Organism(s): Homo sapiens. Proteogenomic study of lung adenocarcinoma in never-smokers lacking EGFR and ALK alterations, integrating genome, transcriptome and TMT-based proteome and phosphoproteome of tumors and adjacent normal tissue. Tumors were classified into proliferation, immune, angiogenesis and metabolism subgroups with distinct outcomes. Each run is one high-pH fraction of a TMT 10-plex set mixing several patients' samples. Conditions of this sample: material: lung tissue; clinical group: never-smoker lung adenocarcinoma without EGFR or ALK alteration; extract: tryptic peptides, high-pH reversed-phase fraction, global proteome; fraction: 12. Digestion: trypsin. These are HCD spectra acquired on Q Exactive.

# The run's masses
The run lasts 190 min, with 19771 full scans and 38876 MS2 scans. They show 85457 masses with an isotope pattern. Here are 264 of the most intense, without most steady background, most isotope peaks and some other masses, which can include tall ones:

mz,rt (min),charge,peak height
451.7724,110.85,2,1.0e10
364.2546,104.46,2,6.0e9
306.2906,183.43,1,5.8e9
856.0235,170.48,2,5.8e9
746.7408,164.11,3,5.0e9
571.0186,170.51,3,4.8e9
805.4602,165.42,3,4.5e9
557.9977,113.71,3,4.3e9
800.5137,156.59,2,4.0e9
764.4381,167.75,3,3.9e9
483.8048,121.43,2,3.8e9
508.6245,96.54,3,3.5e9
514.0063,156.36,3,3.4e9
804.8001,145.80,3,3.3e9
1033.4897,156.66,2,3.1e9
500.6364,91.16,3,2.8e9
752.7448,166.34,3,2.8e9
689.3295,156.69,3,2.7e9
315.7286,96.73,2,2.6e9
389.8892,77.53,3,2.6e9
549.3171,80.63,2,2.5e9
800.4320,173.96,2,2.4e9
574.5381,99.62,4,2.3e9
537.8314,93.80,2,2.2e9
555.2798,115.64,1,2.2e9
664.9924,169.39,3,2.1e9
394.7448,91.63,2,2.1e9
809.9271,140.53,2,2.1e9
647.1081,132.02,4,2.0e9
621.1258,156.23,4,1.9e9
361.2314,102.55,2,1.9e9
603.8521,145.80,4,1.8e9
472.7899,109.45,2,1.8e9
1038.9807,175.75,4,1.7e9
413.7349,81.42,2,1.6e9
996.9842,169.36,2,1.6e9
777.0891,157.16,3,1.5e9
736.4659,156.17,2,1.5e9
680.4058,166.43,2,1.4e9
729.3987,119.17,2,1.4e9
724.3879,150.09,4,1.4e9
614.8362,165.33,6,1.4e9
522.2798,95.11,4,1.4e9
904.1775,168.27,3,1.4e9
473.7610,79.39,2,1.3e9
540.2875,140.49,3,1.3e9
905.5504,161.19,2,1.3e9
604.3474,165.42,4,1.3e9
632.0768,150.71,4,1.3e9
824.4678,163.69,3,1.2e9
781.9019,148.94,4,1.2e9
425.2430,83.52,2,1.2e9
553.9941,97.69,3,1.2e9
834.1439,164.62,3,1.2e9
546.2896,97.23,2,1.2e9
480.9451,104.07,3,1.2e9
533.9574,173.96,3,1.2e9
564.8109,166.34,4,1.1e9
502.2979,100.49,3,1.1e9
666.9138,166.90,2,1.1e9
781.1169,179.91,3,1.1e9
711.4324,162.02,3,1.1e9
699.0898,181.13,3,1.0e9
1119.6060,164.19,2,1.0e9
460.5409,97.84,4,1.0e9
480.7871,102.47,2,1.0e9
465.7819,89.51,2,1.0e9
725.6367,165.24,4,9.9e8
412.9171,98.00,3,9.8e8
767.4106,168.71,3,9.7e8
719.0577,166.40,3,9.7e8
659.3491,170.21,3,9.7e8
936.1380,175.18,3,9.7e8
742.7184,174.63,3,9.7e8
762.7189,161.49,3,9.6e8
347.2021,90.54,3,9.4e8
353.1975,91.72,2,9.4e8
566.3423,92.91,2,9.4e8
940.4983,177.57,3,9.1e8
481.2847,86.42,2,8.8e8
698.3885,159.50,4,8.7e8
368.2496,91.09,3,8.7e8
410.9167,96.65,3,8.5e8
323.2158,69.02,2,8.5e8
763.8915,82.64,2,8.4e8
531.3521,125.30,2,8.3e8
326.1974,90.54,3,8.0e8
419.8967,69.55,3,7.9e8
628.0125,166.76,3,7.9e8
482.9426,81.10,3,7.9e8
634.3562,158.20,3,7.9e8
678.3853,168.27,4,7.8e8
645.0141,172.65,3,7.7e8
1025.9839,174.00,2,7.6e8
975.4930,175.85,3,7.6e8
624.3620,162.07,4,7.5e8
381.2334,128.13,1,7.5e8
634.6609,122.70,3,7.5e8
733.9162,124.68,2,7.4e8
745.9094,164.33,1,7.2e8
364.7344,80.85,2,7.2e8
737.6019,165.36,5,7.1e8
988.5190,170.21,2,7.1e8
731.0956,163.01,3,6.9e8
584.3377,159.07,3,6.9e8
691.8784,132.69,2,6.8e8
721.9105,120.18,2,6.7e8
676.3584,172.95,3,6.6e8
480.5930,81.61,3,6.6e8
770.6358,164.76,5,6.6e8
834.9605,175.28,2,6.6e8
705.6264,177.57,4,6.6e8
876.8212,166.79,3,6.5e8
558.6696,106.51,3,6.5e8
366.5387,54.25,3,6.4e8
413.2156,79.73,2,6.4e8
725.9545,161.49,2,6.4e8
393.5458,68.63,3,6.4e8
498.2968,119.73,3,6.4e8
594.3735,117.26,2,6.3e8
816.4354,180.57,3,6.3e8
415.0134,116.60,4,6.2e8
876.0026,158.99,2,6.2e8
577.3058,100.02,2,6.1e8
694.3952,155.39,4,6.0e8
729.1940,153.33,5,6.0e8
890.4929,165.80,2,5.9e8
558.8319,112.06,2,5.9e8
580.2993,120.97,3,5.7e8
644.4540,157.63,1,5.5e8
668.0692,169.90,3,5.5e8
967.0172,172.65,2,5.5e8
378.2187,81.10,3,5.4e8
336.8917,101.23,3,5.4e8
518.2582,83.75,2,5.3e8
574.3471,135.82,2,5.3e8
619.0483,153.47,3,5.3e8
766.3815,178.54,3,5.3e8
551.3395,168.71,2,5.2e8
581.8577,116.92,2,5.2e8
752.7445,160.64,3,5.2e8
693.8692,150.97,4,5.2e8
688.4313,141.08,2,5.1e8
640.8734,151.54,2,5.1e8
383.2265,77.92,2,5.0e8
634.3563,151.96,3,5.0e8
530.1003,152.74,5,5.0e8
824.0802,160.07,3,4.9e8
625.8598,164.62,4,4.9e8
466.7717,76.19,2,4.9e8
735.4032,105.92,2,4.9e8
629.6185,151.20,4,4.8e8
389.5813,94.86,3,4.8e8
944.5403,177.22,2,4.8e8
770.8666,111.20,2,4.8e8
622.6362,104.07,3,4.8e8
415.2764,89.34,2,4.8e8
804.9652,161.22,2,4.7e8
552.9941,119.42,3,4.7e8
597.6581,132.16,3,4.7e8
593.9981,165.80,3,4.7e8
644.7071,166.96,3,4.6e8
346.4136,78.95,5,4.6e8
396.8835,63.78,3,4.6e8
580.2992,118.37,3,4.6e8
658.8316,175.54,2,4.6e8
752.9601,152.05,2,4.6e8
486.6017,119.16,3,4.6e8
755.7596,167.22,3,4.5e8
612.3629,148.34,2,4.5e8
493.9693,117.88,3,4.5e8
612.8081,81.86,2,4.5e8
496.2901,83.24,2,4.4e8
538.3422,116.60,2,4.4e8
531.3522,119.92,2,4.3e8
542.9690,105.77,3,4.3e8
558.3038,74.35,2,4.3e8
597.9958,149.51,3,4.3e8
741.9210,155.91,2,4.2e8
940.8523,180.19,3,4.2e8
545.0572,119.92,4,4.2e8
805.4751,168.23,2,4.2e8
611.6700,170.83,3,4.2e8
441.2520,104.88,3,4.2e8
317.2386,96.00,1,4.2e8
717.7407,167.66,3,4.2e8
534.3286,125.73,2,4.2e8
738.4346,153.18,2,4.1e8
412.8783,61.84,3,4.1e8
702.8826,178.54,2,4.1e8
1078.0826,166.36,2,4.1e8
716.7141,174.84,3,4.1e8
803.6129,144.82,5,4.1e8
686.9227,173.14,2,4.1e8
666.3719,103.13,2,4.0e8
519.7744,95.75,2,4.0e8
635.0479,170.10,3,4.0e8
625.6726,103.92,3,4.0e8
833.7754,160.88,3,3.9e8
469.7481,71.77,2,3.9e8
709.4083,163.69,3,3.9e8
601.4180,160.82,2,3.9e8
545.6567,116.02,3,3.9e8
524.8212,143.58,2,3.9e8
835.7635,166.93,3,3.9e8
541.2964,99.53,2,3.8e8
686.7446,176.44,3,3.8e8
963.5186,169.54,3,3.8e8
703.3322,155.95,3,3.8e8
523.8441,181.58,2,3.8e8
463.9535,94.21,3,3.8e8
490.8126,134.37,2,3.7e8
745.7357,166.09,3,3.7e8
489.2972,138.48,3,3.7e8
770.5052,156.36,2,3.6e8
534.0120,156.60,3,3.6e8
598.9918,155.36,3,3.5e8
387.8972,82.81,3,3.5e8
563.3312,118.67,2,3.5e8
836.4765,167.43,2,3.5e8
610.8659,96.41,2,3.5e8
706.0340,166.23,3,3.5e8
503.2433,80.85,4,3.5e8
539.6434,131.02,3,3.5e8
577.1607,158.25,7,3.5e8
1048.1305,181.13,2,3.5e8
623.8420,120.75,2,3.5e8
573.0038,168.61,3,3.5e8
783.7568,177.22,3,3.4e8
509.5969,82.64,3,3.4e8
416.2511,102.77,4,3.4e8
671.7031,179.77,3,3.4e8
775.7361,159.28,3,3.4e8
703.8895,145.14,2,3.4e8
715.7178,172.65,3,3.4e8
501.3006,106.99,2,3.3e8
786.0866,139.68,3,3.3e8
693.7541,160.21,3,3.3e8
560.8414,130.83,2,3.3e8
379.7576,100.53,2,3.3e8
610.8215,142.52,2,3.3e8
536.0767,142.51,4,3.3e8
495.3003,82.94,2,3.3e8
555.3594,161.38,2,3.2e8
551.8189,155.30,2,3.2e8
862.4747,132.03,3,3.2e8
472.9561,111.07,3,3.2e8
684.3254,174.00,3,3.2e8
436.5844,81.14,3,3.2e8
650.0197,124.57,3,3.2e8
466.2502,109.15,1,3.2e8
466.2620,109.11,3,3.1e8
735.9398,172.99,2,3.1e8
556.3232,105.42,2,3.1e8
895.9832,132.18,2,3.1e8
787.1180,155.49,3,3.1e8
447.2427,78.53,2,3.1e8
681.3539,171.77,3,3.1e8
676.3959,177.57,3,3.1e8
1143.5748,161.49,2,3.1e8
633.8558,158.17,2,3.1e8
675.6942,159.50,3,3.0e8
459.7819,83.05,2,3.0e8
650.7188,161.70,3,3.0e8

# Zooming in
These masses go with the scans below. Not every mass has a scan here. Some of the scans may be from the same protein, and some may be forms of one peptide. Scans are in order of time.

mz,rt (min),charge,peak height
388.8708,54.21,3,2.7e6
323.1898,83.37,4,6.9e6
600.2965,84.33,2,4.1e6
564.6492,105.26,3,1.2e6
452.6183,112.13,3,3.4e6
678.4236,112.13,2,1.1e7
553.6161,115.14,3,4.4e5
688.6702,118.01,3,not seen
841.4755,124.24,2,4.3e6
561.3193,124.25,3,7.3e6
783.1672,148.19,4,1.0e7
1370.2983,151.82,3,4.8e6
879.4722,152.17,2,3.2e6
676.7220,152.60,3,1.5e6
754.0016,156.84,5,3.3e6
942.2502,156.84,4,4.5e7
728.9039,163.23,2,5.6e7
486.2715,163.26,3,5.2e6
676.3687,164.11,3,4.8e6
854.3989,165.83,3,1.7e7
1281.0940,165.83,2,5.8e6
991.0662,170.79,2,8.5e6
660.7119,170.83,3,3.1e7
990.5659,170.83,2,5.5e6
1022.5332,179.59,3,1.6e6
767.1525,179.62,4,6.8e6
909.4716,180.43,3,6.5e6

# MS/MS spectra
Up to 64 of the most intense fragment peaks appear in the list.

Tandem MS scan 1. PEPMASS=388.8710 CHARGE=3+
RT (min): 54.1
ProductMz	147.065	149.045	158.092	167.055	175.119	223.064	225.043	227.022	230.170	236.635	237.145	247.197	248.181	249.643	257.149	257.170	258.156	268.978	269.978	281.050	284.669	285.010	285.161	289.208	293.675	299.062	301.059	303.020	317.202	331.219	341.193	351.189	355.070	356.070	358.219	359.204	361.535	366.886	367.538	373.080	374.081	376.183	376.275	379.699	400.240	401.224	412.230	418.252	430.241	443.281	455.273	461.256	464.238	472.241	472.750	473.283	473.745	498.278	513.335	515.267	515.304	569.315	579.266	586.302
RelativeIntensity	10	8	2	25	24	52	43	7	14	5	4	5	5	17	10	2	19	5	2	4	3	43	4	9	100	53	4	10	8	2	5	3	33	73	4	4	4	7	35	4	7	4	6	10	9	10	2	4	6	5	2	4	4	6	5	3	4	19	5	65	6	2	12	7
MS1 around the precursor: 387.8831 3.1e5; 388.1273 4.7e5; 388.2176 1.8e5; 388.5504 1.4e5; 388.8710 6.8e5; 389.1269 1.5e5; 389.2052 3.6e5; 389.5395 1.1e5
Candidate sequences:
* [+229.1629]-SM[+15.9949]DAPSRR | 99%
Identified fragments: 293.675 y5++, 515.267 b3-CH4SO, 367.538 precursor-CH4SO+++, 175.119 y1, 258.156 y4++, 498.278 y4-NH3, 249.643 y4-NH3++, 230.170 whole tag, 579.266 b3, 401.224 y3-NH3, 400.240 y3-H2O, 289.208 a1, 317.202 b1, 586.302 b4-CH4SO, 515.304 y4, 341.193 int PSR, 418.252 y3, 464.238 b2, 285.161 y5-NH3++, 284.669 y5-H2O++, 351.189 y6++, 331.219 y2, 569.315 y5-NH3, 158.092 y1-NH3, 412.230 int APSR

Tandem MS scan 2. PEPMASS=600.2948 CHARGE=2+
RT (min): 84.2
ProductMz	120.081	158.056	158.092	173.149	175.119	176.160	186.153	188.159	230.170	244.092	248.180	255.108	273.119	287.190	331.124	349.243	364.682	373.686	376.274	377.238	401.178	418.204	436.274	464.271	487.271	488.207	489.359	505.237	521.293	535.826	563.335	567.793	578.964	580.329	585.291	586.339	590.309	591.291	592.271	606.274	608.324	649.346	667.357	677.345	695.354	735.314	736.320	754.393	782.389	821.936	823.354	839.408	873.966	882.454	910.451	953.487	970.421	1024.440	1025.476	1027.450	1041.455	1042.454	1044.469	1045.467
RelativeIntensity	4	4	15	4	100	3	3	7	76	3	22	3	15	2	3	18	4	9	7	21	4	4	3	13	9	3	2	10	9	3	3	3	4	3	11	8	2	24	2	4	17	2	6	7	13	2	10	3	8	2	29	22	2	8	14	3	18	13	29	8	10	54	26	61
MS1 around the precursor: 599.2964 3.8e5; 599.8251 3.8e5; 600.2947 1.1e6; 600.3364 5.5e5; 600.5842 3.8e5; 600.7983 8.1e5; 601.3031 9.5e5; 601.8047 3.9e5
Candidate sequences:
* [+229.1629]-FSGSSSGADR | 99%
Identified fragments: 175.119 y1, 230.170 whole tag, 823.354 y9, 1025.476 b9, 591.291 precursor-H2O++, 839.408 b7, 377.238 b1, 349.243 a1, 608.324 b4, 273.119 y2-NH3, 158.092 y1-NH3, 910.451 b8, 695.354 b5, 464.271 b2, 736.320 y8, 505.237 y5, 521.293 b3, 882.454 a8, 782.389 b6, 677.345 b5-H2O, 667.357 a5, 120.081 immonium F, 418.204 y4, 401.178 y4-NH3, 488.207 y5-NH3, 754.393 a6, 244.092 int GAD, 331.124 int SGAD, 436.274 a2, 580.329 a4, 592.271 y6, 590.309 b4-H2O

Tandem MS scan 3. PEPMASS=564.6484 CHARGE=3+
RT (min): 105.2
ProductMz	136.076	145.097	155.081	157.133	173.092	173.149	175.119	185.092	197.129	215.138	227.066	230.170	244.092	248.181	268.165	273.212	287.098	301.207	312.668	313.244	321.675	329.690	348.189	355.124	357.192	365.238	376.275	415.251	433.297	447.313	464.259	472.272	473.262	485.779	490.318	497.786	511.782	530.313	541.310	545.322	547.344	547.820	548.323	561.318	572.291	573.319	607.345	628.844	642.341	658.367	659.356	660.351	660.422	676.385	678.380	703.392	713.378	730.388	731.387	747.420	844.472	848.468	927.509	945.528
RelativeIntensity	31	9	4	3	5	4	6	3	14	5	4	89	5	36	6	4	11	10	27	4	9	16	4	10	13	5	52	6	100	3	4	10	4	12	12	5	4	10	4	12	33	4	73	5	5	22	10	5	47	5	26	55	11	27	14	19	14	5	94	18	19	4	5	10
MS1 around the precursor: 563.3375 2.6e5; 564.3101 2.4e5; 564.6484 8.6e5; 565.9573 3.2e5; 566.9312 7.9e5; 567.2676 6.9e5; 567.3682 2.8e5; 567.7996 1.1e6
Candidate sequences:
* [+229.1629]-ANGTSALTAQN[+0.9840]GK[+229.1629] | 98%
Identified fragments: 433.297 y2, 731.387 b6, 230.170 whole tag, 548.323 y3, 660.351 b5, 376.275 y1, 642.341 b5-H2O, 676.385 y4, 659.356 y4-NH3, 573.319 b4, 844.472 b7, 703.392 a6, 747.420 y5, 197.129 int LT-H2O, 713.378 b6-H2O, 545.322 a4, 530.313 y3-H2O, 472.272 b3, 945.528 b8, 301.207 b1, 145.097 int TA-CO, 415.251 b2, 244.092 int QN[+0.9840], 173.092 int TA, 215.138 int LT, 730.388 y5-NH3, 927.509 b8-H2O, 848.468 y6, 273.212 a1, 155.081 int TA-H2O

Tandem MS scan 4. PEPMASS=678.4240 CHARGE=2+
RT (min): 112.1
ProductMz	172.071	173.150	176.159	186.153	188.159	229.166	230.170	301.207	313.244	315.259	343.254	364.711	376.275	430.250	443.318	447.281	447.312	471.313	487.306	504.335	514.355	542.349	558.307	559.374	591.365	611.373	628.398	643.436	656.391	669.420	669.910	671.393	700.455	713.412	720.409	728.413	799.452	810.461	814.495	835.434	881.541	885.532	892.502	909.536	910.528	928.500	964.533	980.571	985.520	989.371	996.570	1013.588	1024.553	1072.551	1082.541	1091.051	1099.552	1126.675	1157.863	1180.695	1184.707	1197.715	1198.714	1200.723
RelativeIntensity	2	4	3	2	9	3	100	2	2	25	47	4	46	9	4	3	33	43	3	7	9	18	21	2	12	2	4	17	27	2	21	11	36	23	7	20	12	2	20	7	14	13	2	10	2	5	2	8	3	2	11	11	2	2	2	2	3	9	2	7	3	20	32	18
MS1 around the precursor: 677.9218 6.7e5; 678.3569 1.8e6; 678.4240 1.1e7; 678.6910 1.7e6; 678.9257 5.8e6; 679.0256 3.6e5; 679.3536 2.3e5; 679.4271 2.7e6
Candidate sequences:
* [+229.1629]-LQANGPVAK[+229.1629] | 99%
Identified fragments: 230.170 whole tag, 343.254 b1, 376.275 y1, 471.313 b2, 700.455 y5, 447.312 y2, 656.391 b4, 315.259 a1, 713.412 b5, 669.910 precursor-NH3++, 814.495 y6, 542.349 b3, 643.436 y4, 881.541 a7, 885.532 y7, 1013.588 y8, 996.570 y8-NH3, 909.536 b7, 514.355 a3, 980.571 b8, 443.318 a2, 628.398 a4, 810.461 b6, 669.420 precursor-H2O++, 172.071 int NG, 892.502 b7-NH3
Apparently also in the isolation window: [+229.1629]-AEQLGAEGNVDESQK[+229.1629], charge 3, m/z 678.36; its peaks: 430.250 b2, 504.335 y2, 558.307 b3, 591.365 y3, 671.393 b4, 720.409 y4, 728.413 b5, 799.452 b6, 835.434 y5, 985.520 b8, 1099.552 b9

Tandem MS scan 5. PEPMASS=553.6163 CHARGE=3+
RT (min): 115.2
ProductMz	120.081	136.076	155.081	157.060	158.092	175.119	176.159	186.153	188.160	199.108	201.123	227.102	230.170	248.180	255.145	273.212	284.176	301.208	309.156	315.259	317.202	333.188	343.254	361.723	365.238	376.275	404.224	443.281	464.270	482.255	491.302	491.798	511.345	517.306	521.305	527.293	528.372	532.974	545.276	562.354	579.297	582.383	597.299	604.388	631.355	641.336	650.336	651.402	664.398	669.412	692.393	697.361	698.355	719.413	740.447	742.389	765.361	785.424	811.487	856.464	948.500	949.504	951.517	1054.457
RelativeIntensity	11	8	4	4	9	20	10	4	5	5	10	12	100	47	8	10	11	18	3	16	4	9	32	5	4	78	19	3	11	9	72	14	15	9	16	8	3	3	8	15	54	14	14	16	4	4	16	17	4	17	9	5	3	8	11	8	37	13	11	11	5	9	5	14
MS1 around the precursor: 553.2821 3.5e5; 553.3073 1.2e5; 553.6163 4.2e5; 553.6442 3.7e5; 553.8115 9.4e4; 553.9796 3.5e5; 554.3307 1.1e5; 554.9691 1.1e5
Candidate sequences:
* [+229.1629]-AYDADSSDIDK[+229.1629] as its M+1 isotope | 99%
Identified fragments: 230.170 whole tag, 376.275 y1, 491.302 y2, 579.297 b3, 765.361 b5, 301.208 b1, 650.336 b4, 604.388 y3, 1054.457 b8, 464.270 b2, 273.212 a1, 719.413 y4, 136.076 immonium Y

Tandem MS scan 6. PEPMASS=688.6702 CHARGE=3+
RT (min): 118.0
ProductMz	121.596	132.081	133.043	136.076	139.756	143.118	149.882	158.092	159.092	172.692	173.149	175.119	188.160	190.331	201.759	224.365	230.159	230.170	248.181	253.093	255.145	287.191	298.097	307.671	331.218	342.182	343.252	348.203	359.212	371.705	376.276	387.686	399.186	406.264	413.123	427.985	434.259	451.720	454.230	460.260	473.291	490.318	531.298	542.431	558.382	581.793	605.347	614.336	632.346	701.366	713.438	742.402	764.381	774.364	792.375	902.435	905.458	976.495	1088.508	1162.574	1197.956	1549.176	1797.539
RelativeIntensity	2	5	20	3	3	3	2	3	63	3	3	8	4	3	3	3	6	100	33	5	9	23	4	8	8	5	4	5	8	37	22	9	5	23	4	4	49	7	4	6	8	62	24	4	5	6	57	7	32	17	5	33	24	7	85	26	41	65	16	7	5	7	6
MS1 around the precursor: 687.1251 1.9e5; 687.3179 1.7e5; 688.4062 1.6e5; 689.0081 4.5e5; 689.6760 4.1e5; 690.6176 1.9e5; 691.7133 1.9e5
Candidate sequences:
* [+229.1629]-ETATC[+57.0215]LAWC[+57.0215]HDNK[+229.1629] | 99%
Identified fragments: 230.170 whole tag, 792.375 b5, 976.495 b7, 159.092 immonium W, 490.318 y2, 605.347 y3, 905.458 b6, 371.705 y4++, 742.402 y4, 632.346 b4, 902.435 y5, 764.381 a5, 531.298 b3, 376.276 y1, 133.043 immonium C(cam), 1088.508 y6, 473.291 y2-NH3, 359.212 b1, 331.218 a1, 774.364 b5-H2O, 451.720 y5++, 1162.574 b8, 614.336 b4-H2O, 460.260 b2, 253.093 int HD, 413.123 int C[+57.0215]HD, 298.097 int C[+57.0215]H

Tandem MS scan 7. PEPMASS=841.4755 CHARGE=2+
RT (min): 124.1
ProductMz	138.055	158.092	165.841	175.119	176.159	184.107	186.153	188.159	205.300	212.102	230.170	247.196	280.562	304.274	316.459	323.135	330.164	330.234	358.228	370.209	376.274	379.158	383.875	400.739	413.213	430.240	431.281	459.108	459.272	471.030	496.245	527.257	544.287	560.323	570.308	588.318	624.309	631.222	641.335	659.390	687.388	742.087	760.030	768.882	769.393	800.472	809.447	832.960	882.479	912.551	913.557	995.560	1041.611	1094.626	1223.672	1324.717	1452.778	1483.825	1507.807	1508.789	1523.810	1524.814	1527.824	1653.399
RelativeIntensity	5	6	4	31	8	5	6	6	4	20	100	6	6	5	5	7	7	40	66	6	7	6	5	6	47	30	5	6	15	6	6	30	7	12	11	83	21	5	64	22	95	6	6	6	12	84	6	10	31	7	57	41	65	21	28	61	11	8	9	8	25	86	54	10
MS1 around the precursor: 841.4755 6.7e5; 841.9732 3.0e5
Candidate sequences:
* [+229.1629]-QTEVLLQPNPSAR | 99%
Identified fragments: 230.170 whole tag, 687.388 b4, 800.472 b5, 588.318 b3, 358.228 b1, 1041.611 b7, 641.335 y6, 1324.717 y12, 913.557 b6, 413.213 y4-NH3, 995.560 y9, 330.234 a1, 882.479 y8, 175.119 y1, 527.257 y5-NH3, 430.240 y4, 1223.672 y11, 659.390 a4, 1094.626 y10, 624.309 y6-NH3, 212.102 int PN, 459.272 b2, 560.323 a3, 769.393 y7, 570.308 b3-H2O, 832.960 precursor-NH3++, 330.164 int TEV, 544.287 y5, 158.092 y1-NH3, 431.281 a2, 184.107 int PN-CO

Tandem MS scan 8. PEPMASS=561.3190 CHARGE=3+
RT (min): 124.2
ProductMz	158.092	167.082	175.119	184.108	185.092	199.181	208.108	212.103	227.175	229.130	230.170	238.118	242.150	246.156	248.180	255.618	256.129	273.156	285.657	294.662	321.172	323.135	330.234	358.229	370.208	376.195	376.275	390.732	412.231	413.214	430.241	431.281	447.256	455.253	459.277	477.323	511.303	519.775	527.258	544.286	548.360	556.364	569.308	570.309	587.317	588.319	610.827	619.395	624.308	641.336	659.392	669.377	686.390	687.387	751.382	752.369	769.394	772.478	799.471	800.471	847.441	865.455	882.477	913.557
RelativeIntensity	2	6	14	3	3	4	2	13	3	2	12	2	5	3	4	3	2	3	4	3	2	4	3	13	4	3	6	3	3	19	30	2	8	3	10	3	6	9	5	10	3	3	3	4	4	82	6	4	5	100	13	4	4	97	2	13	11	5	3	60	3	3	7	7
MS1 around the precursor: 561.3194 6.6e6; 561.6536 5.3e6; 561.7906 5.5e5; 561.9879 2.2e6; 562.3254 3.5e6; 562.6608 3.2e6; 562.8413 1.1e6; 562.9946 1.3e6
Same neutral mass as scan 7, at another charge and at about the same time. The peaks in common include that scan's b5, b6, y1, y4, y5, y6, y7 and y8.
Candidate sequences:
* [+229.1629]-QTEVLLQPNPSAR | 99%
Identified fragments: 641.336 y6, 687.387 b4, 588.319 b3, 800.471 b5, 430.241 y4, 413.214 y4-NH3, 175.119 y1, 752.369 y7-NH3, 212.103 int PN, 358.229 b1, 659.392 a4, 230.170 whole tag, 769.394 y7, 544.286 y5, 459.277 b2, 882.477 y8, 913.557 b6, 167.082 int PS-H2O, 772.478 a5, 527.258 y5-NH3, 624.308 y6-NH3, 242.150 int LQ, 199.181 int LL-CO, 669.377 b4-H2O, 570.309 b3-H2O, 184.108 int PN-CO, 246.156 y2, 330.234 a1, 376.195 y7-H2O++, 412.231 y4-H2O, 227.175 int LL, 185.092 int PS, 865.455 y8-NH3, 158.092 y1-NH3, 256.129 int PSA, 238.118 int PSA-H2O, 321.172 y6++, 431.281 a2, 751.382 y7-H2O, 229.130 y2-NH3

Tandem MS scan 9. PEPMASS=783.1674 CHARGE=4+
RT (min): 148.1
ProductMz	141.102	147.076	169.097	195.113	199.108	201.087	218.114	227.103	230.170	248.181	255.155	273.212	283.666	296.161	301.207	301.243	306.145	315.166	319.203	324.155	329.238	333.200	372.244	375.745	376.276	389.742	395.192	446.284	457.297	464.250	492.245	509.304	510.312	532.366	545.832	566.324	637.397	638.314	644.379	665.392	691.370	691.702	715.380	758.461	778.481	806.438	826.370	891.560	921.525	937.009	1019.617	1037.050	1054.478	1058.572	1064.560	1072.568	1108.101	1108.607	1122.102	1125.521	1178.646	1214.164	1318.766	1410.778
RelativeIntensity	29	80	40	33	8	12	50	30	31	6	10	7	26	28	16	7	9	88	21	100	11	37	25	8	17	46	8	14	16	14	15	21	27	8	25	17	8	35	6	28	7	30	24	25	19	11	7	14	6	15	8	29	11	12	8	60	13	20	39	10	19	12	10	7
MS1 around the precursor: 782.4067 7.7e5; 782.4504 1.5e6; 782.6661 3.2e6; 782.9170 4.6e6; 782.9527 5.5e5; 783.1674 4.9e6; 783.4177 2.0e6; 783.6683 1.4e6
Candidate sequences:
* [+229.1629]-AAHGVLLQALDEM[+15.9949]RADAEAVLAPPEPAQ as its M+1 isotope | 90%
Identified fragments: 324.155 int PPE, 315.166 y3, 147.076 y1, 218.114 y2, 389.742 b6++, 169.097 int AP, 333.200 b5++, 638.314 y6, 195.113 int PP, 230.170 whole tag, 227.103 int PE, 141.102 int AP-CO, 665.392 b5, 510.312 b8++, 283.666 b4++, 545.832 b9++, 372.244 b2, 509.304 b3, 778.481 b6, 566.324 b4, 301.207 b1, 492.245 int PPEPA, 446.284 b7++, 891.560 b7, 201.087 y2-NH3, 1318.766 b11, 255.155 b3++, 306.145 int PPE-H2O, 395.192 int APPE, 1019.617 b8, 199.108 int PE-CO, 637.397 a5, 273.212 a1

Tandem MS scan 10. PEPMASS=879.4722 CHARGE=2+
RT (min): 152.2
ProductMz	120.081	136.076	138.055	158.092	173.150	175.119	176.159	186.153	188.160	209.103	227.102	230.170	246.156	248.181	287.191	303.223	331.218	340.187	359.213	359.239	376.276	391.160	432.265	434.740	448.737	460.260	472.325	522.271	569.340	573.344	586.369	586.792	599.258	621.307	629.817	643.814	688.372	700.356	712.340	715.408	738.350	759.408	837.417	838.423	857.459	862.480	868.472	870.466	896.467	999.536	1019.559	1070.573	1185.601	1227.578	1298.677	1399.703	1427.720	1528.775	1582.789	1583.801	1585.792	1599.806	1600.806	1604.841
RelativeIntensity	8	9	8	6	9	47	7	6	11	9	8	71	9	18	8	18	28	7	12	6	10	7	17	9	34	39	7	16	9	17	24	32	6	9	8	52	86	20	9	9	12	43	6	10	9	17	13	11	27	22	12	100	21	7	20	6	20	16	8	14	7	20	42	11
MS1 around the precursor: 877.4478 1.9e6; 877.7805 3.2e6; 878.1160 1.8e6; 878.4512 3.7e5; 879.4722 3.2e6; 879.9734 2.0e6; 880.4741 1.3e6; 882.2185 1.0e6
Candidate sequences:
* [+229.1629]-TELDAHFENLLAR | 99%
Identified fragments: 1070.573 y9, 688.372 b4, 230.170 whole tag, 643.814 b9++, 175.119 y1, 759.408 b5, 460.260 b2, 448.737 b6++, 586.792 b8++, 331.218 b1, 896.467 b6, 586.369 y5, 999.536 y8, 1185.601 y10, 700.356 b10++, 1427.720 y12, 1298.677 y11, 303.223 a1, 573.344 b3, 432.265 a2, 862.480 y7, 522.271 b7++, 868.472 a6, 870.466 precursor-H2O++, 209.103 int AH, 715.408 y6, 569.340 y5-NH3, 246.156 y2, 120.081 immonium F, 472.325 y4, 391.160 int FEN, 1399.703 b10, 158.092 y1-NH3, 359.239 y3

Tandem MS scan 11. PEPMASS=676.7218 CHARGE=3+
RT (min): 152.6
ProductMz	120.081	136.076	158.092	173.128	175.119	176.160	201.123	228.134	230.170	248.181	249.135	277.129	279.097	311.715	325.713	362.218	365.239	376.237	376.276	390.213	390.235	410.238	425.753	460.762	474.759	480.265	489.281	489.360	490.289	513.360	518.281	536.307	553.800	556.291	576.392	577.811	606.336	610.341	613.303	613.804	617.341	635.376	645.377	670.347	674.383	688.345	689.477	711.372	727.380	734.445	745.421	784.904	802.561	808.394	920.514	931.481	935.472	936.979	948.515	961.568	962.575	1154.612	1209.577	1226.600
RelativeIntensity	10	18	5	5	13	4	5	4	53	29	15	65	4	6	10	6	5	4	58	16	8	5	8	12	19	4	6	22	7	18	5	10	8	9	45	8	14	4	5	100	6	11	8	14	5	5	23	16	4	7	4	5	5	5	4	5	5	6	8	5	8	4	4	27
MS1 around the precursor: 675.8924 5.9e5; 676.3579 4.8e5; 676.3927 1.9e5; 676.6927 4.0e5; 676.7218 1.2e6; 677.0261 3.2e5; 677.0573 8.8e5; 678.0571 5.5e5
Candidate sequences:
* [+229.1629]-RFSAAGEYDILSIK[+229.1629] | 99%
Identified fragments: 613.804 b9++, 376.276 y1, 230.170 whole tag, 576.392 y3, 1226.600 b9, 689.477 y4, 489.360 y2, 474.759 b7++, 136.076 immonium Y, 670.347 b10++, 120.081 immonium F, 556.291 b8++, 948.515 b7, 931.481 b7-NH3, 201.123 int LS, 674.383 b4-NH3, 410.238 b6++, 802.561 y5, 173.128 int LS-CO, 745.421 b5-NH3, 1209.577 b9-NH3, 920.514 a7, 279.097 int YD

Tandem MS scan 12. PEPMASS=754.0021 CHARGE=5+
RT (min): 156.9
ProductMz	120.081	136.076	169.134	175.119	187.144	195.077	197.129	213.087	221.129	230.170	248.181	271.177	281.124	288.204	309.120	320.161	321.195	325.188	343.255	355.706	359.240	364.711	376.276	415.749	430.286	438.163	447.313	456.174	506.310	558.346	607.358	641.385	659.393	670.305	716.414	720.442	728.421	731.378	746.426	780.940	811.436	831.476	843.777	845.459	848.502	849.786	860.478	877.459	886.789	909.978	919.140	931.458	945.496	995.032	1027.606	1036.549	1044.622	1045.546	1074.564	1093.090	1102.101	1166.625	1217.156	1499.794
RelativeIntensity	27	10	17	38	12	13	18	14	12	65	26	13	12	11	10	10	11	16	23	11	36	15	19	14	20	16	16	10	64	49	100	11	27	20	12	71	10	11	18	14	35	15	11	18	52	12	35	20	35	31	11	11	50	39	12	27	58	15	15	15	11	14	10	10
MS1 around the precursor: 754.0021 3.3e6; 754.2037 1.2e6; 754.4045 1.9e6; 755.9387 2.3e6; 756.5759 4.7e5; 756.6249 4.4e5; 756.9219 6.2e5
Candidate sequences:
* [+229.1629]-LSQTSNVDK[+229.1629]EEEAVTIEM[+15.9949]NEPVQLTFALR | 90%
Identified fragments: 607.358 y5, 720.442 y6, 230.170 whole tag, 506.310 y4, 1044.622 y9, 848.502 y7, 945.496 b13++, 558.346 b3, 995.032 b14++, 175.119 y1, 359.240 y3, 860.478 b6, 909.978 b12++, 120.081 immonium F, 659.393 b4, 343.255 b1, 430.286 b2, 197.129 int PV, 746.426 b5, 845.459 b11++, 169.134 int PV-CO, 325.188 int PVQ, 1074.564 b8, 831.476 y7-NH3, 1093.090 b16-H2O++, 415.749 y7-H2O++, 780.940 b10++, 1166.625 b17++, 271.177 y2-NH3, 716.414 b9++, 288.204 y2, 641.385 b4-H2O, 731.378 int DK[+229.1629]EE, 1102.101 b16++, 1499.794 y13-CH4SO, 728.421 b5-H2O, 320.161 int TFA

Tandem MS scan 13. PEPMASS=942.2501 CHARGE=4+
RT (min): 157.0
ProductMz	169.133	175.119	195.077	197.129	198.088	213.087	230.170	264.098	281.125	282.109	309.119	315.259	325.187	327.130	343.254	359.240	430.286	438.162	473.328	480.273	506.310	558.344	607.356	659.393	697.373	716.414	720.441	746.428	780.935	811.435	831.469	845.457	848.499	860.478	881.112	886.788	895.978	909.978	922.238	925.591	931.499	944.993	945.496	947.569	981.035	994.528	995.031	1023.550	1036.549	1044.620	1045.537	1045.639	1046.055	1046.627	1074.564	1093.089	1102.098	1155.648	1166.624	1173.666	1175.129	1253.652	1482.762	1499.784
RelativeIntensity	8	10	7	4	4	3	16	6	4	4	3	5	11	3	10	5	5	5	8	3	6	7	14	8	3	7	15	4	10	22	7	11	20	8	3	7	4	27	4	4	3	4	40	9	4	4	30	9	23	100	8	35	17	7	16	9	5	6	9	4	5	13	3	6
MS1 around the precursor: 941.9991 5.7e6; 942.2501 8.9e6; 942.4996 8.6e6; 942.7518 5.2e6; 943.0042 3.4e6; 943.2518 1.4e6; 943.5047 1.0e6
The same neutral mass as scan 12, in a different charge state and at about the same time. The peaks in common include that scan's b17++, y1, y3, y4, y5, y6, y7 and y9.
Candidate sequences:
* [+229.1629]-LSQTSNVDK[+229.1629]EEEAVTIEM[+15.9949]NEPVQLTFALR | 99%
Identified fragments: 1044.620 y9, 945.496 b13++, 995.031 b14++, 909.978 b12++, 848.499 y7, 230.170 whole tag, 1074.564 b8, 720.441 y6, 607.356 y5, 845.457 b11++, 325.187 int PVQ, 175.119 y1, 780.935 b10++, 343.254 b1, 1166.624 b17++, 947.569 y8, 1093.089 b16-H2O++, 659.393 b4, 169.133 int PV-CO, 716.414 b9++, 831.469 y7-NH3, 558.344 b3, 1499.784 y13-CH4SO, 506.310 y4, 1155.648 y10-H2O, 1102.098 b16++, 430.286 b2, 359.240 y3, 315.259 a1, 1173.666 y10, 746.428 b5, 197.129 int PV

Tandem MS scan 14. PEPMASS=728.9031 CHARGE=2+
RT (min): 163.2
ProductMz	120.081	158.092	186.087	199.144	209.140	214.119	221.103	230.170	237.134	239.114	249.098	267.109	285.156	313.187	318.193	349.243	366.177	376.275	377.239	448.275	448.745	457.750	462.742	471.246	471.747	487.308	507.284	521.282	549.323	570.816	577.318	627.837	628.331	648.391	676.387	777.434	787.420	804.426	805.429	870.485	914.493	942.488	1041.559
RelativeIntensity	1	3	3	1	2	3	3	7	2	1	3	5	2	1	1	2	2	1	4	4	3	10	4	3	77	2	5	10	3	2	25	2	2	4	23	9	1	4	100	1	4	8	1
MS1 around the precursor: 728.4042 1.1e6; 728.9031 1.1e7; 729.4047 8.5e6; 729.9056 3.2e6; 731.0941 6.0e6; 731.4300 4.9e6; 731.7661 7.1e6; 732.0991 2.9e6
Candidate sequences:
* [+229.1629]-FAEVEHVVNAI | 99%
Identified fragments: 805.429 b5, 471.747 b6++, 577.318 b3, 676.387 b4, 521.282 b7++, 777.434 a5, 942.488 b6, 230.170 whole tag, 267.109 int EH, 448.275 b2, 377.239 b1, 648.391 a4, 914.493 a6, 462.742 b6-H2O++, 214.119 int VN, 249.098 int EH-H2O, 158.092 int NA-CO, 549.323 a3, 186.087 int NA, 209.140 int HV-CO, 570.816 b8++, 627.837 b9++, 366.177 int VEH, 237.134 int HV, 285.156 int VNA, 349.243 a1, 313.187 int VVN, 1041.559 b7, 199.144 int VV, 120.081 immonium F, 787.420 b5-H2O, 239.114 int EH-CO

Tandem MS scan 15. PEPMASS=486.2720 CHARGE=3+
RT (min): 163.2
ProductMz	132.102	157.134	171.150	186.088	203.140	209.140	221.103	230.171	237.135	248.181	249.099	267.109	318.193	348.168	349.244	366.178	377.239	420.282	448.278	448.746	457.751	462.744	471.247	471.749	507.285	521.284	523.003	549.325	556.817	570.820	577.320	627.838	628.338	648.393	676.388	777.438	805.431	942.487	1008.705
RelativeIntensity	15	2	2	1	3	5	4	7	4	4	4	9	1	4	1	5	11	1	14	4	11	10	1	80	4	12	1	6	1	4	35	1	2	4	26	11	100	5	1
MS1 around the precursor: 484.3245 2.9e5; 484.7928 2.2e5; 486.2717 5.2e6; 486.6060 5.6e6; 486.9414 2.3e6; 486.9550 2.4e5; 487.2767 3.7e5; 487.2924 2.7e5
Same neutral mass as scan 14, in a different charge state and at about the same time. Recurring here: scan 14's b3, b4, b5, b6, b6++, b7++, b8++ and b9++.
Candidate sequences:
* [+229.1629]-FAEVEHVVNAI | 99%
Identified fragments: 805.431 b5, 471.749 b6++, 577.320 b3, 676.388 b4, 132.102 y1, 448.278 b2, 521.284 b7++, 777.438 a5, 377.239 b1, 462.744 b6-H2O++, 267.109 int EH, 230.171 whole tag, 549.325 a3, 366.178 int VEH, 209.140 int HV-CO, 942.487 b6, 237.135 int HV, 249.099 int EH-H2O, 648.393 a4, 348.168 int VEH-H2O, 570.820 b8++, 203.140 y2, 349.244 a1, 186.088 int NA, 420.282 a2, 627.838 b9++

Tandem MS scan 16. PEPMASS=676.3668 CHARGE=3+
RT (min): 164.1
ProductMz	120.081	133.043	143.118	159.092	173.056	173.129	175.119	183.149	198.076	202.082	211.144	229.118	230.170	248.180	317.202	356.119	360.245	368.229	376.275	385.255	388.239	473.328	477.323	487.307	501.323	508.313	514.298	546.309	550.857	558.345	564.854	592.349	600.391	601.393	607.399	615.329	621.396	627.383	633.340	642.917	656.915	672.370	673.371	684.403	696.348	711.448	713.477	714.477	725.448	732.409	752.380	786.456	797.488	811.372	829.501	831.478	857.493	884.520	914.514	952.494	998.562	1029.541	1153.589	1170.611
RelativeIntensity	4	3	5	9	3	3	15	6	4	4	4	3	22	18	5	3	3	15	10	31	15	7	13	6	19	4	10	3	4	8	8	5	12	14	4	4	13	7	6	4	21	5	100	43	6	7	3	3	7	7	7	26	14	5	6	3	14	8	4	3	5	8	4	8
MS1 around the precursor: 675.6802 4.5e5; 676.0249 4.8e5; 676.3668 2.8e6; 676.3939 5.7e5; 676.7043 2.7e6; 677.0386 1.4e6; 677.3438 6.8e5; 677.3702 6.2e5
Candidate sequences:
* [+229.1629]-SALGDLAGDNSLGLEPLR | 90%
Identified fragments: 673.371 b5, 684.403 y6, 385.255 y3, 786.456 b6, 230.170 whole tag, 501.323 b3, 368.229 y3-NH3, 175.119 y1, 388.239 b2, 857.493 b7, 797.488 y7, 514.298 y4, 1170.611 y11, 558.345 b4, 884.520 y8, 1029.541 b9, 473.328 a3, 627.383 y5, 829.501 a7, 183.149 int PL-CO, 317.202 b1, 998.562 y9, 211.144 int PL, 914.514 b8, 1153.589 y11-NH3, 202.082 int NS, 173.056 int GD, 360.245 a2, 229.118 int DL

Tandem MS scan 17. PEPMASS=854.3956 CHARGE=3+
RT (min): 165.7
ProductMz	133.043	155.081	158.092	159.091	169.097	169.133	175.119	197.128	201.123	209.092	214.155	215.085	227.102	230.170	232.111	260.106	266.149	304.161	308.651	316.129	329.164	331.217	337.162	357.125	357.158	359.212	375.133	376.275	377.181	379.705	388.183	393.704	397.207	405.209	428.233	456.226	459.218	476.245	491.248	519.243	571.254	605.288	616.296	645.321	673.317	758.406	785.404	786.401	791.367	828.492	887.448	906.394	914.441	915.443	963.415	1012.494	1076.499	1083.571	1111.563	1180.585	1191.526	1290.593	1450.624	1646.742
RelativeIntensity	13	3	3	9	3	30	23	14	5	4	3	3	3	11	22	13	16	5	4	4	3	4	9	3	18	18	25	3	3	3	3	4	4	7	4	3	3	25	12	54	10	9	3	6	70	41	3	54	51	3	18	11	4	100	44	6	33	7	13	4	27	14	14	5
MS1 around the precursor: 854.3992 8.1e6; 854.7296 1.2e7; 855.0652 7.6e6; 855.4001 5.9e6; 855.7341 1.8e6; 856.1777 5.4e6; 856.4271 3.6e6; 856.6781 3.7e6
Candidate sequences:
* [+229.1629]-EC[+57.0215]PGIEPVC[+57.0215]VDLGDWEATER | 99%
Identified fragments: 915.443 b6, 673.317 b4, 786.401 b5, 519.243 b2, 791.367 y6, 963.415 y8, 758.406 a5, 1076.499 y9, 169.133 int PV-CO, 1191.526 y10, 375.133 int C[+57.0215]VD, 476.245 y4, 175.119 y1, 232.111 int VC[+57.0215]-CO, 357.158 int PVC[+57.0215], 359.212 b1, 887.448 a6, 197.128 int PV, 1290.593 y11, 1450.624 y12, 1111.563 b8, 133.043 immonium C(cam), 260.106 int VC[+57.0215], 491.248 a2, 906.394 y7, 230.170 whole tag, 571.254 int PVC[+57.0215]VD, 159.091 immonium W, 605.288 y5, 405.209 y3, 1083.571 a8, 645.321 a4, 1012.494 b7, 1646.742 y14, 304.161 y2, 331.217 a1, 397.207 int PGIE, 316.129 int WE, 209.092 int EP-H2O, 158.092 y1-NH3, 227.102 int EP, 616.296 b3, 459.218 y4-NH3, 155.081 int PG, 388.183 y3-NH3, 456.226 int PVC[+57.0215]V

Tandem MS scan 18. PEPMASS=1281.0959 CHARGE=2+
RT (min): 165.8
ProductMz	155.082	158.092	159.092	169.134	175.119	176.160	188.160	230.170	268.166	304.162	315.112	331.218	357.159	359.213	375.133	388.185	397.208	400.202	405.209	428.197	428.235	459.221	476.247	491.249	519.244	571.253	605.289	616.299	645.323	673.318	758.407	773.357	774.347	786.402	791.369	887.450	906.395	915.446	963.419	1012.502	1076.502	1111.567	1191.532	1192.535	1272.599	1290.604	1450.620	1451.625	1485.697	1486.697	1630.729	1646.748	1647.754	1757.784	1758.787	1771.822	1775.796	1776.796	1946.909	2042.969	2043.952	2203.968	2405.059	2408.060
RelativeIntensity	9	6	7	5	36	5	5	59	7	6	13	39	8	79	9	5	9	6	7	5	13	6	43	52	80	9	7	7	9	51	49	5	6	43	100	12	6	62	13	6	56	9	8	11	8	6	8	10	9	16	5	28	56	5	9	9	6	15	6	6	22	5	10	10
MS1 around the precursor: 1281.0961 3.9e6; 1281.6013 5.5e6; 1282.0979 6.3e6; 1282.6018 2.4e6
The same neutral mass as scan 17, in a different charge state and at about the same time. Recurring here: that scan's y6, y7, y8, y9, y10, y11, y12 and y14.
Candidate sequences:
* [+229.1629]-EC[+57.0215]PGIEPVC[+57.0215]VDLGDWEATER | 99%
Identified fragments: 791.369 y6, 519.244 b2, 359.213 b1, 915.446 b6, 230.170 whole tag, 1076.502 y9, 491.249 a2, 673.318 b4, 758.407 a5, 476.247 y4, 786.402 b5, 331.218 a1, 175.119 y1, 1646.748 y14, 1486.697 b11 isotope, 315.112 int C[+57.0215]PG, 963.419 y8, 887.450 a6, 1451.625 y12 isotope, 1485.697 b11, 645.323 a4, 375.133 int C[+57.0215]VD, 571.253 int PVC[+57.0215]VD, 155.082 int PG, 397.208 int PGIE, 1758.787 y15-H2O isotope, 1111.567 b8, 1450.620 y12, 357.159 int PVC[+57.0215], 1191.532 y10, 159.092 immonium W, 605.289 y5, 268.166 int PGI, 616.299 b3, 405.209 y3, 774.347 y6-NH3, 1775.796 y15, 1290.604 y11, 906.395 y7, 2042.969 y18, 158.092 y1-NH3, 304.162 y2, 1012.502 b7, 459.221 y4-NH3, 388.185 y3-NH3, 428.197 int C[+57.0215]PGI, 773.357 y6-H2O, 1757.784 y15-H2O

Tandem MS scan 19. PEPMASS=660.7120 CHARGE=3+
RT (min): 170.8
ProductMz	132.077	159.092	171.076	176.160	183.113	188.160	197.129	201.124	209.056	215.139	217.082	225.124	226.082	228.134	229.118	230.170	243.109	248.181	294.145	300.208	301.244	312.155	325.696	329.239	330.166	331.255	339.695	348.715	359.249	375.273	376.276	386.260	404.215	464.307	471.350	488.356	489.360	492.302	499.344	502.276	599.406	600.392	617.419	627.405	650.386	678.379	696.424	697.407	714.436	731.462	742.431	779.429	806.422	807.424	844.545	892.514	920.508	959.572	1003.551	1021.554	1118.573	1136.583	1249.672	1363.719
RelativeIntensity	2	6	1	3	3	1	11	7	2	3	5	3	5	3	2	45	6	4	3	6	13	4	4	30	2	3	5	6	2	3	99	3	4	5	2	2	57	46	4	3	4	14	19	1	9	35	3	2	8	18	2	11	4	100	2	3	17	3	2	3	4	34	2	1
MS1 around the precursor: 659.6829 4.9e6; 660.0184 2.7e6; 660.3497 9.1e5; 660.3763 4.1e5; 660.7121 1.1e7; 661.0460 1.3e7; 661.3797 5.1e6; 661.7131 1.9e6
Candidate sequences:
* [+229.1629]-VYWELTDLNQIK[+229.1629] | 99%
Identified fragments: 807.424 b4, 376.276 y1, 489.360 y2, 492.302 b2, 230.170 whole tag, 678.379 b3, 1136.583 b7, 329.239 b1, 617.419 y3, 731.462 y4, 920.508 b5, 600.392 y3-NH3, 301.244 a1, 779.429 a4, 197.129 int LT-H2O, 650.386 a3, 714.436 y4-NH3, 201.124 int DL-CO, 243.109 int NQ, 159.092 immonium W, 464.307 a2, 217.082 int TD, 599.406 y3-H2O, 1118.573 b7-H2O, 312.155 int LTD-H2O, 215.139 int LT, 892.514 a5, 1021.554 b6, 959.572 y6, 228.134 int LN, 229.118 int DL, 844.545 y5, 330.166 int LTD, 359.249 y1-NH3, 471.350 y2-H2O, 1249.672 b8, 1003.551 b6-H2O, 1363.719 b9

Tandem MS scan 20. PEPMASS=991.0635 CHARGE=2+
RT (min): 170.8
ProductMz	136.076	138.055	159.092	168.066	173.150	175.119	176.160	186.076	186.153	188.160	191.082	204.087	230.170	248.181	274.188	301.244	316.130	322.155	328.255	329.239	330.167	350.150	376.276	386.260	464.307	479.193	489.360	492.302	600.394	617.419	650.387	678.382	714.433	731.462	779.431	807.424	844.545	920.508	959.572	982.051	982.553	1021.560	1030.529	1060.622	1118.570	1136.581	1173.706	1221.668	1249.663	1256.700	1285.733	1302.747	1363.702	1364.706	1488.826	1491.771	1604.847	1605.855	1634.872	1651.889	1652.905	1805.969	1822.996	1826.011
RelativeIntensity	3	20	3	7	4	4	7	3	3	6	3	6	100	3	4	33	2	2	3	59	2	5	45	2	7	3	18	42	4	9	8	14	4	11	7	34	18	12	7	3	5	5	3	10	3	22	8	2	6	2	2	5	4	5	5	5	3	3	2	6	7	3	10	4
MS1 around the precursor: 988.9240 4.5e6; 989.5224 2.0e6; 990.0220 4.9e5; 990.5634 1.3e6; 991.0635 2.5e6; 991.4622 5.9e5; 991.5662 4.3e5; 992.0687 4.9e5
Candidate sequences:
* [+229.1629]-VYWELTDLNQIK[+229.1629] as its M+1 isotope | 99%
Identified fragments: 230.170 whole tag, 329.239 b1, 376.276 y1, 492.302 b2, 807.424 b4, 301.244 a1, 1136.581 b7, 844.545 y5, 489.360 y2, 678.382 b3, 920.508 b5, 731.462 y4, 1060.622 y7, 617.419 y3, 1173.706 y8, 650.387 a3, 779.431 a4, 1652.905 y11 isotope, 464.307 a2, 959.572 y6, 1651.889 y11, 1249.663 b8, 1021.560 b6, 1491.771 b10, 1302.747 y9, 982.553 precursor-NH3++ isotope, 1488.826 y10, 1364.706 b9 isotope, 350.150 int YW, 714.433 y4-NH3, 1363.702 b9, 600.394 y3-NH3, 136.076 immonium Y, 479.193 int YWE, 1118.570 b7-H2O, 1605.855 b11 isotope, 159.092 immonium W, 982.051 precursor-NH3++, 1604.847 b11, 330.167 int LTD, 1221.668 a8, 1634.872 y11-NH3, 316.130 int WE, 322.155 int YW-CO

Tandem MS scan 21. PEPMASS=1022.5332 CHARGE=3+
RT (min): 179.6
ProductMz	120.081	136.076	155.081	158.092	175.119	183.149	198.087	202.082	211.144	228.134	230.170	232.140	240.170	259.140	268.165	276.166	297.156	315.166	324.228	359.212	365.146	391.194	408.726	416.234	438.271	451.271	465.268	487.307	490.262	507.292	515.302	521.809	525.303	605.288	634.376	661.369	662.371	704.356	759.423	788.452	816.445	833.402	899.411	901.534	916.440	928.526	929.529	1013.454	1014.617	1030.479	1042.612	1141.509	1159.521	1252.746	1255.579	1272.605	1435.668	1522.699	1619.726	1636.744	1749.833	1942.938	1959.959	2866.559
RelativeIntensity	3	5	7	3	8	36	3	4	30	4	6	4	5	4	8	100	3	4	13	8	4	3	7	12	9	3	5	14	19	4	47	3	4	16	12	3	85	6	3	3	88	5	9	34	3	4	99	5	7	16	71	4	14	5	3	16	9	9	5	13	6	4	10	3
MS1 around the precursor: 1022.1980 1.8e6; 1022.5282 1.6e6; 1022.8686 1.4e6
Candidate sequences:
* [+229.1629]-EGVFPGLIPILNSYLENM[+15.9949]EVDVDTR | 99%
Identified fragments: 276.166 y2, 929.529 b7, 816.445 b6, 662.371 b4, 1042.612 b8, 515.302 b3, 183.149 int IP-CO, 901.534 a7, 211.144 int IP, 490.262 y4, 605.288 y5, 1272.605 y11-CH4SO, 1030.479 y9-CH4SO, 1159.521 y10-CH4SO, 487.307 a3, 1636.744 y14-CH4SO, 324.228 int LIP, 416.234 b2, 634.376 a4, 1959.959 y17-CH4SO, 438.271 int PILN, 1522.699 y13-CH4SO, 1435.668 y12-CH4SO, 359.212 b1, 268.165 int PGL, 175.119 y1, 1014.617 a8, 155.081 int PG, 704.356 y6, 230.170 whole tag, 1749.833 y15-CH4SO, 1252.746 b10, 136.076 immonium Y, 833.402 y7, 525.303 int PILNS, 259.140 y2-NH3, 365.146 int NSY, 315.166 int LNS, 228.134 int LN, 202.082 int NS, 788.452 a6, 158.092 y1-NH3, 297.156 int LNS-H2O, 759.423 b5, 391.194 y3, 120.081 immonium F, 916.440 y8-CH4SO

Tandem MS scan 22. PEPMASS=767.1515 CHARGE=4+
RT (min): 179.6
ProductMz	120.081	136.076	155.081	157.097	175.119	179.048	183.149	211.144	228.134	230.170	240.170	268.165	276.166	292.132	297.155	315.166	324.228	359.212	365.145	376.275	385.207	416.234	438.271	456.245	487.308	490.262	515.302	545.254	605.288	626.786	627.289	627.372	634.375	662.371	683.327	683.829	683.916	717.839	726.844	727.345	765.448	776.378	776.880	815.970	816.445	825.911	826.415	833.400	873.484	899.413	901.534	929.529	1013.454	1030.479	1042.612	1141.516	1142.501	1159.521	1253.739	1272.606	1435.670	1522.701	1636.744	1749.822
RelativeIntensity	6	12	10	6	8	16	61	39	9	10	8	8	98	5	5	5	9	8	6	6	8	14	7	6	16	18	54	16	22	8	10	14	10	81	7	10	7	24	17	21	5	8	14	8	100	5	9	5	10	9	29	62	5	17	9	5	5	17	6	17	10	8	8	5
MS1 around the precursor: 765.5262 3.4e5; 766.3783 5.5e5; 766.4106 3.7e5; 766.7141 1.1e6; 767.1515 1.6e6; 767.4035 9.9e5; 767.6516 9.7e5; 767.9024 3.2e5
The same neutral mass as scan 21, in a different charge state and at about the same time. Recurring here: that scan's b6, b7, b8, y1, y2, y4, y5 and y7.
Candidate sequences:
* [+229.1629]-EGVFPGLIPILNSYLENM[+15.9949]EVDVDTR | 99%
Identified fragments: 816.445 b6, 276.166 y2, 662.371 b4, 929.529 b7, 183.149 int IP-CO, 515.302 b3, 211.144 int IP, 901.534 a7, 605.288 y5, 490.262 y4, 1030.479 y9-CH4SO, 1159.521 y10-CH4SO, 1272.606 y11-CH4SO, 487.308 a3, 416.234 b2, 136.076 immonium Y, 634.375 a4, 1435.670 y12-CH4SO, 155.081 int PG, 230.170 whole tag, 1042.612 b8, 324.228 int LIP, 228.134 int LN, 1636.744 y14-CH4SO, 175.119 y1, 268.165 int PGL, 1522.701 y13-CH4SO, 359.212 b1, 438.271 int PILN, 120.081 immonium F, 365.145 int NSY, 157.097 int GV, 833.400 y7, 297.155 int LNS-H2O, 1749.822 y15-CH4SO, 315.166 int LNS

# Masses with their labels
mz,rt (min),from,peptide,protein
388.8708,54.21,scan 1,[+229.1629]-SM[+15.9949]DAPSRR,U2SURP
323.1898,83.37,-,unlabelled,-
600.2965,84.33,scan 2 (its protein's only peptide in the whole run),[+229.1629]-FSGSSSGADR,IGLV4-60 (rests on one peptide)
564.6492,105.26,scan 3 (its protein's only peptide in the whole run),[+229.1629]-ANGTSALTAQN[+0.9840]GK[+229.1629],NOLC1 (rests on one peptide)
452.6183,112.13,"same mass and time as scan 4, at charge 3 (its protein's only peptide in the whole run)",[+229.1629]-LQANGPVAK[+229.1629],NOLC1 (rests on one peptide)
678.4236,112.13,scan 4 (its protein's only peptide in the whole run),[+229.1629]-LQANGPVAK[+229.1629],NOLC1 (rests on one peptide)
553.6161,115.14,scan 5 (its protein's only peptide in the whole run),[+229.1629]-AYDADSSDIDK[+229.1629] as its M+1 isotope,FAT1 (rests on one peptide)
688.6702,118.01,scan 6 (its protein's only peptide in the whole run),[+229.1629]-ETATC[+57.0215]LAWC[+57.0215]HDNK[+229.1629],MAEA (rests on one peptide)
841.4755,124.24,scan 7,[+229.1629]-QTEVLLQPNPSAR,SH3GLB2
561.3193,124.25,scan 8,[+229.1629]-QTEVLLQPNPSAR,SH3GLB2
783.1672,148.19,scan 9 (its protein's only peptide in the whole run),[+229.1629]-AAHGVLLQALDEM[+15.9949]RADAEAVLAPPEPAQ as its M+1 isotope,IRGQ (rests on one peptide)
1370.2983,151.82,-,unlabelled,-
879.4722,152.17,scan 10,[+229.1629]-TELDAHFENLLAR,SH3GLB2
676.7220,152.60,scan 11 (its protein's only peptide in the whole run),[+229.1629]-RFSAAGEYDILSIK[+229.1629],FAT1 (rests on one peptide)
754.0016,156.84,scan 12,[+229.1629]-LSQTSNVDK[+229.1629]EEEAVTIEM[+15.9949]NEPVQLTFALR,PCNA
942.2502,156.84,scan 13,[+229.1629]-LSQTSNVDK[+229.1629]EEEAVTIEM[+15.9949]NEPVQLTFALR,PCNA
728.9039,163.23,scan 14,[+229.1629]-FAEVEHVVNAI,DCXR
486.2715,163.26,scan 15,[+229.1629]-FAEVEHVVNAI,DCXR
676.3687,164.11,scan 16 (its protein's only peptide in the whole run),[+229.1629]-SALGDLAGDNSLGLEPLR,RNF130 (rests on one peptide)
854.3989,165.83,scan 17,[+229.1629]-EC[+57.0215]PGIEPVC[+57.0215]VDLGDWEATER,DCXR
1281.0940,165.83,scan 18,[+229.1629]-EC[+57.0215]PGIEPVC[+57.0215]VDLGDWEATER,DCXR
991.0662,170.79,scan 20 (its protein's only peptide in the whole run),[+229.1629]-VYWELTDLNQIK[+229.1629] as its M+1 isotope,ITFG1 (rests on one peptide)
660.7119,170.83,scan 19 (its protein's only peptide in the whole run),[+229.1629]-VYWELTDLNQIK[+229.1629],ITFG1 (rests on one peptide)
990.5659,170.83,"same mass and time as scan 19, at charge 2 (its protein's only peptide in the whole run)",[+229.1629]-VYWELTDLNQIK[+229.1629],ITFG1 (rests on one peptide)
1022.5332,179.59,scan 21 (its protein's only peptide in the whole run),[+229.1629]-EGVFPGLIPILNSYLENM[+15.9949]EVDVDTR,GCLC (rests on one peptide)
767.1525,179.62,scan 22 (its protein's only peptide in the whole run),[+229.1629]-EGVFPGLIPILNSYLENM[+15.9949]EVDVDTR,GCLC (rests on one peptide)
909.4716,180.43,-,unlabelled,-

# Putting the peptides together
- Scans 3 and 4: 2 peptides of Nucleolar and coiled-body phosphoprotein 1 (NOLC1, Q14978). These scans cover residues 68-76 and 546-558 of its 699 residues.
- Scans 5 and 11: 2 peptides of Protocadherin Fat 1 (FAT1, Q14517). These scans cover residues 1313-1326 and 2414-2424 of its 4588 residues.
- Scans 7, 8 and 10: 2 peptides of Endophilin-B2 (SH3GLB2, Q9NR46). These scans cover residues 33-45 and 59-71 of its 395 residues.
- Scans 14, 15, 17 and 18: 2 peptides of L-xylulose reductase (DCXR, Q7Z4W1). These scans cover residues 50-69 and 209-219 of its 244 residues.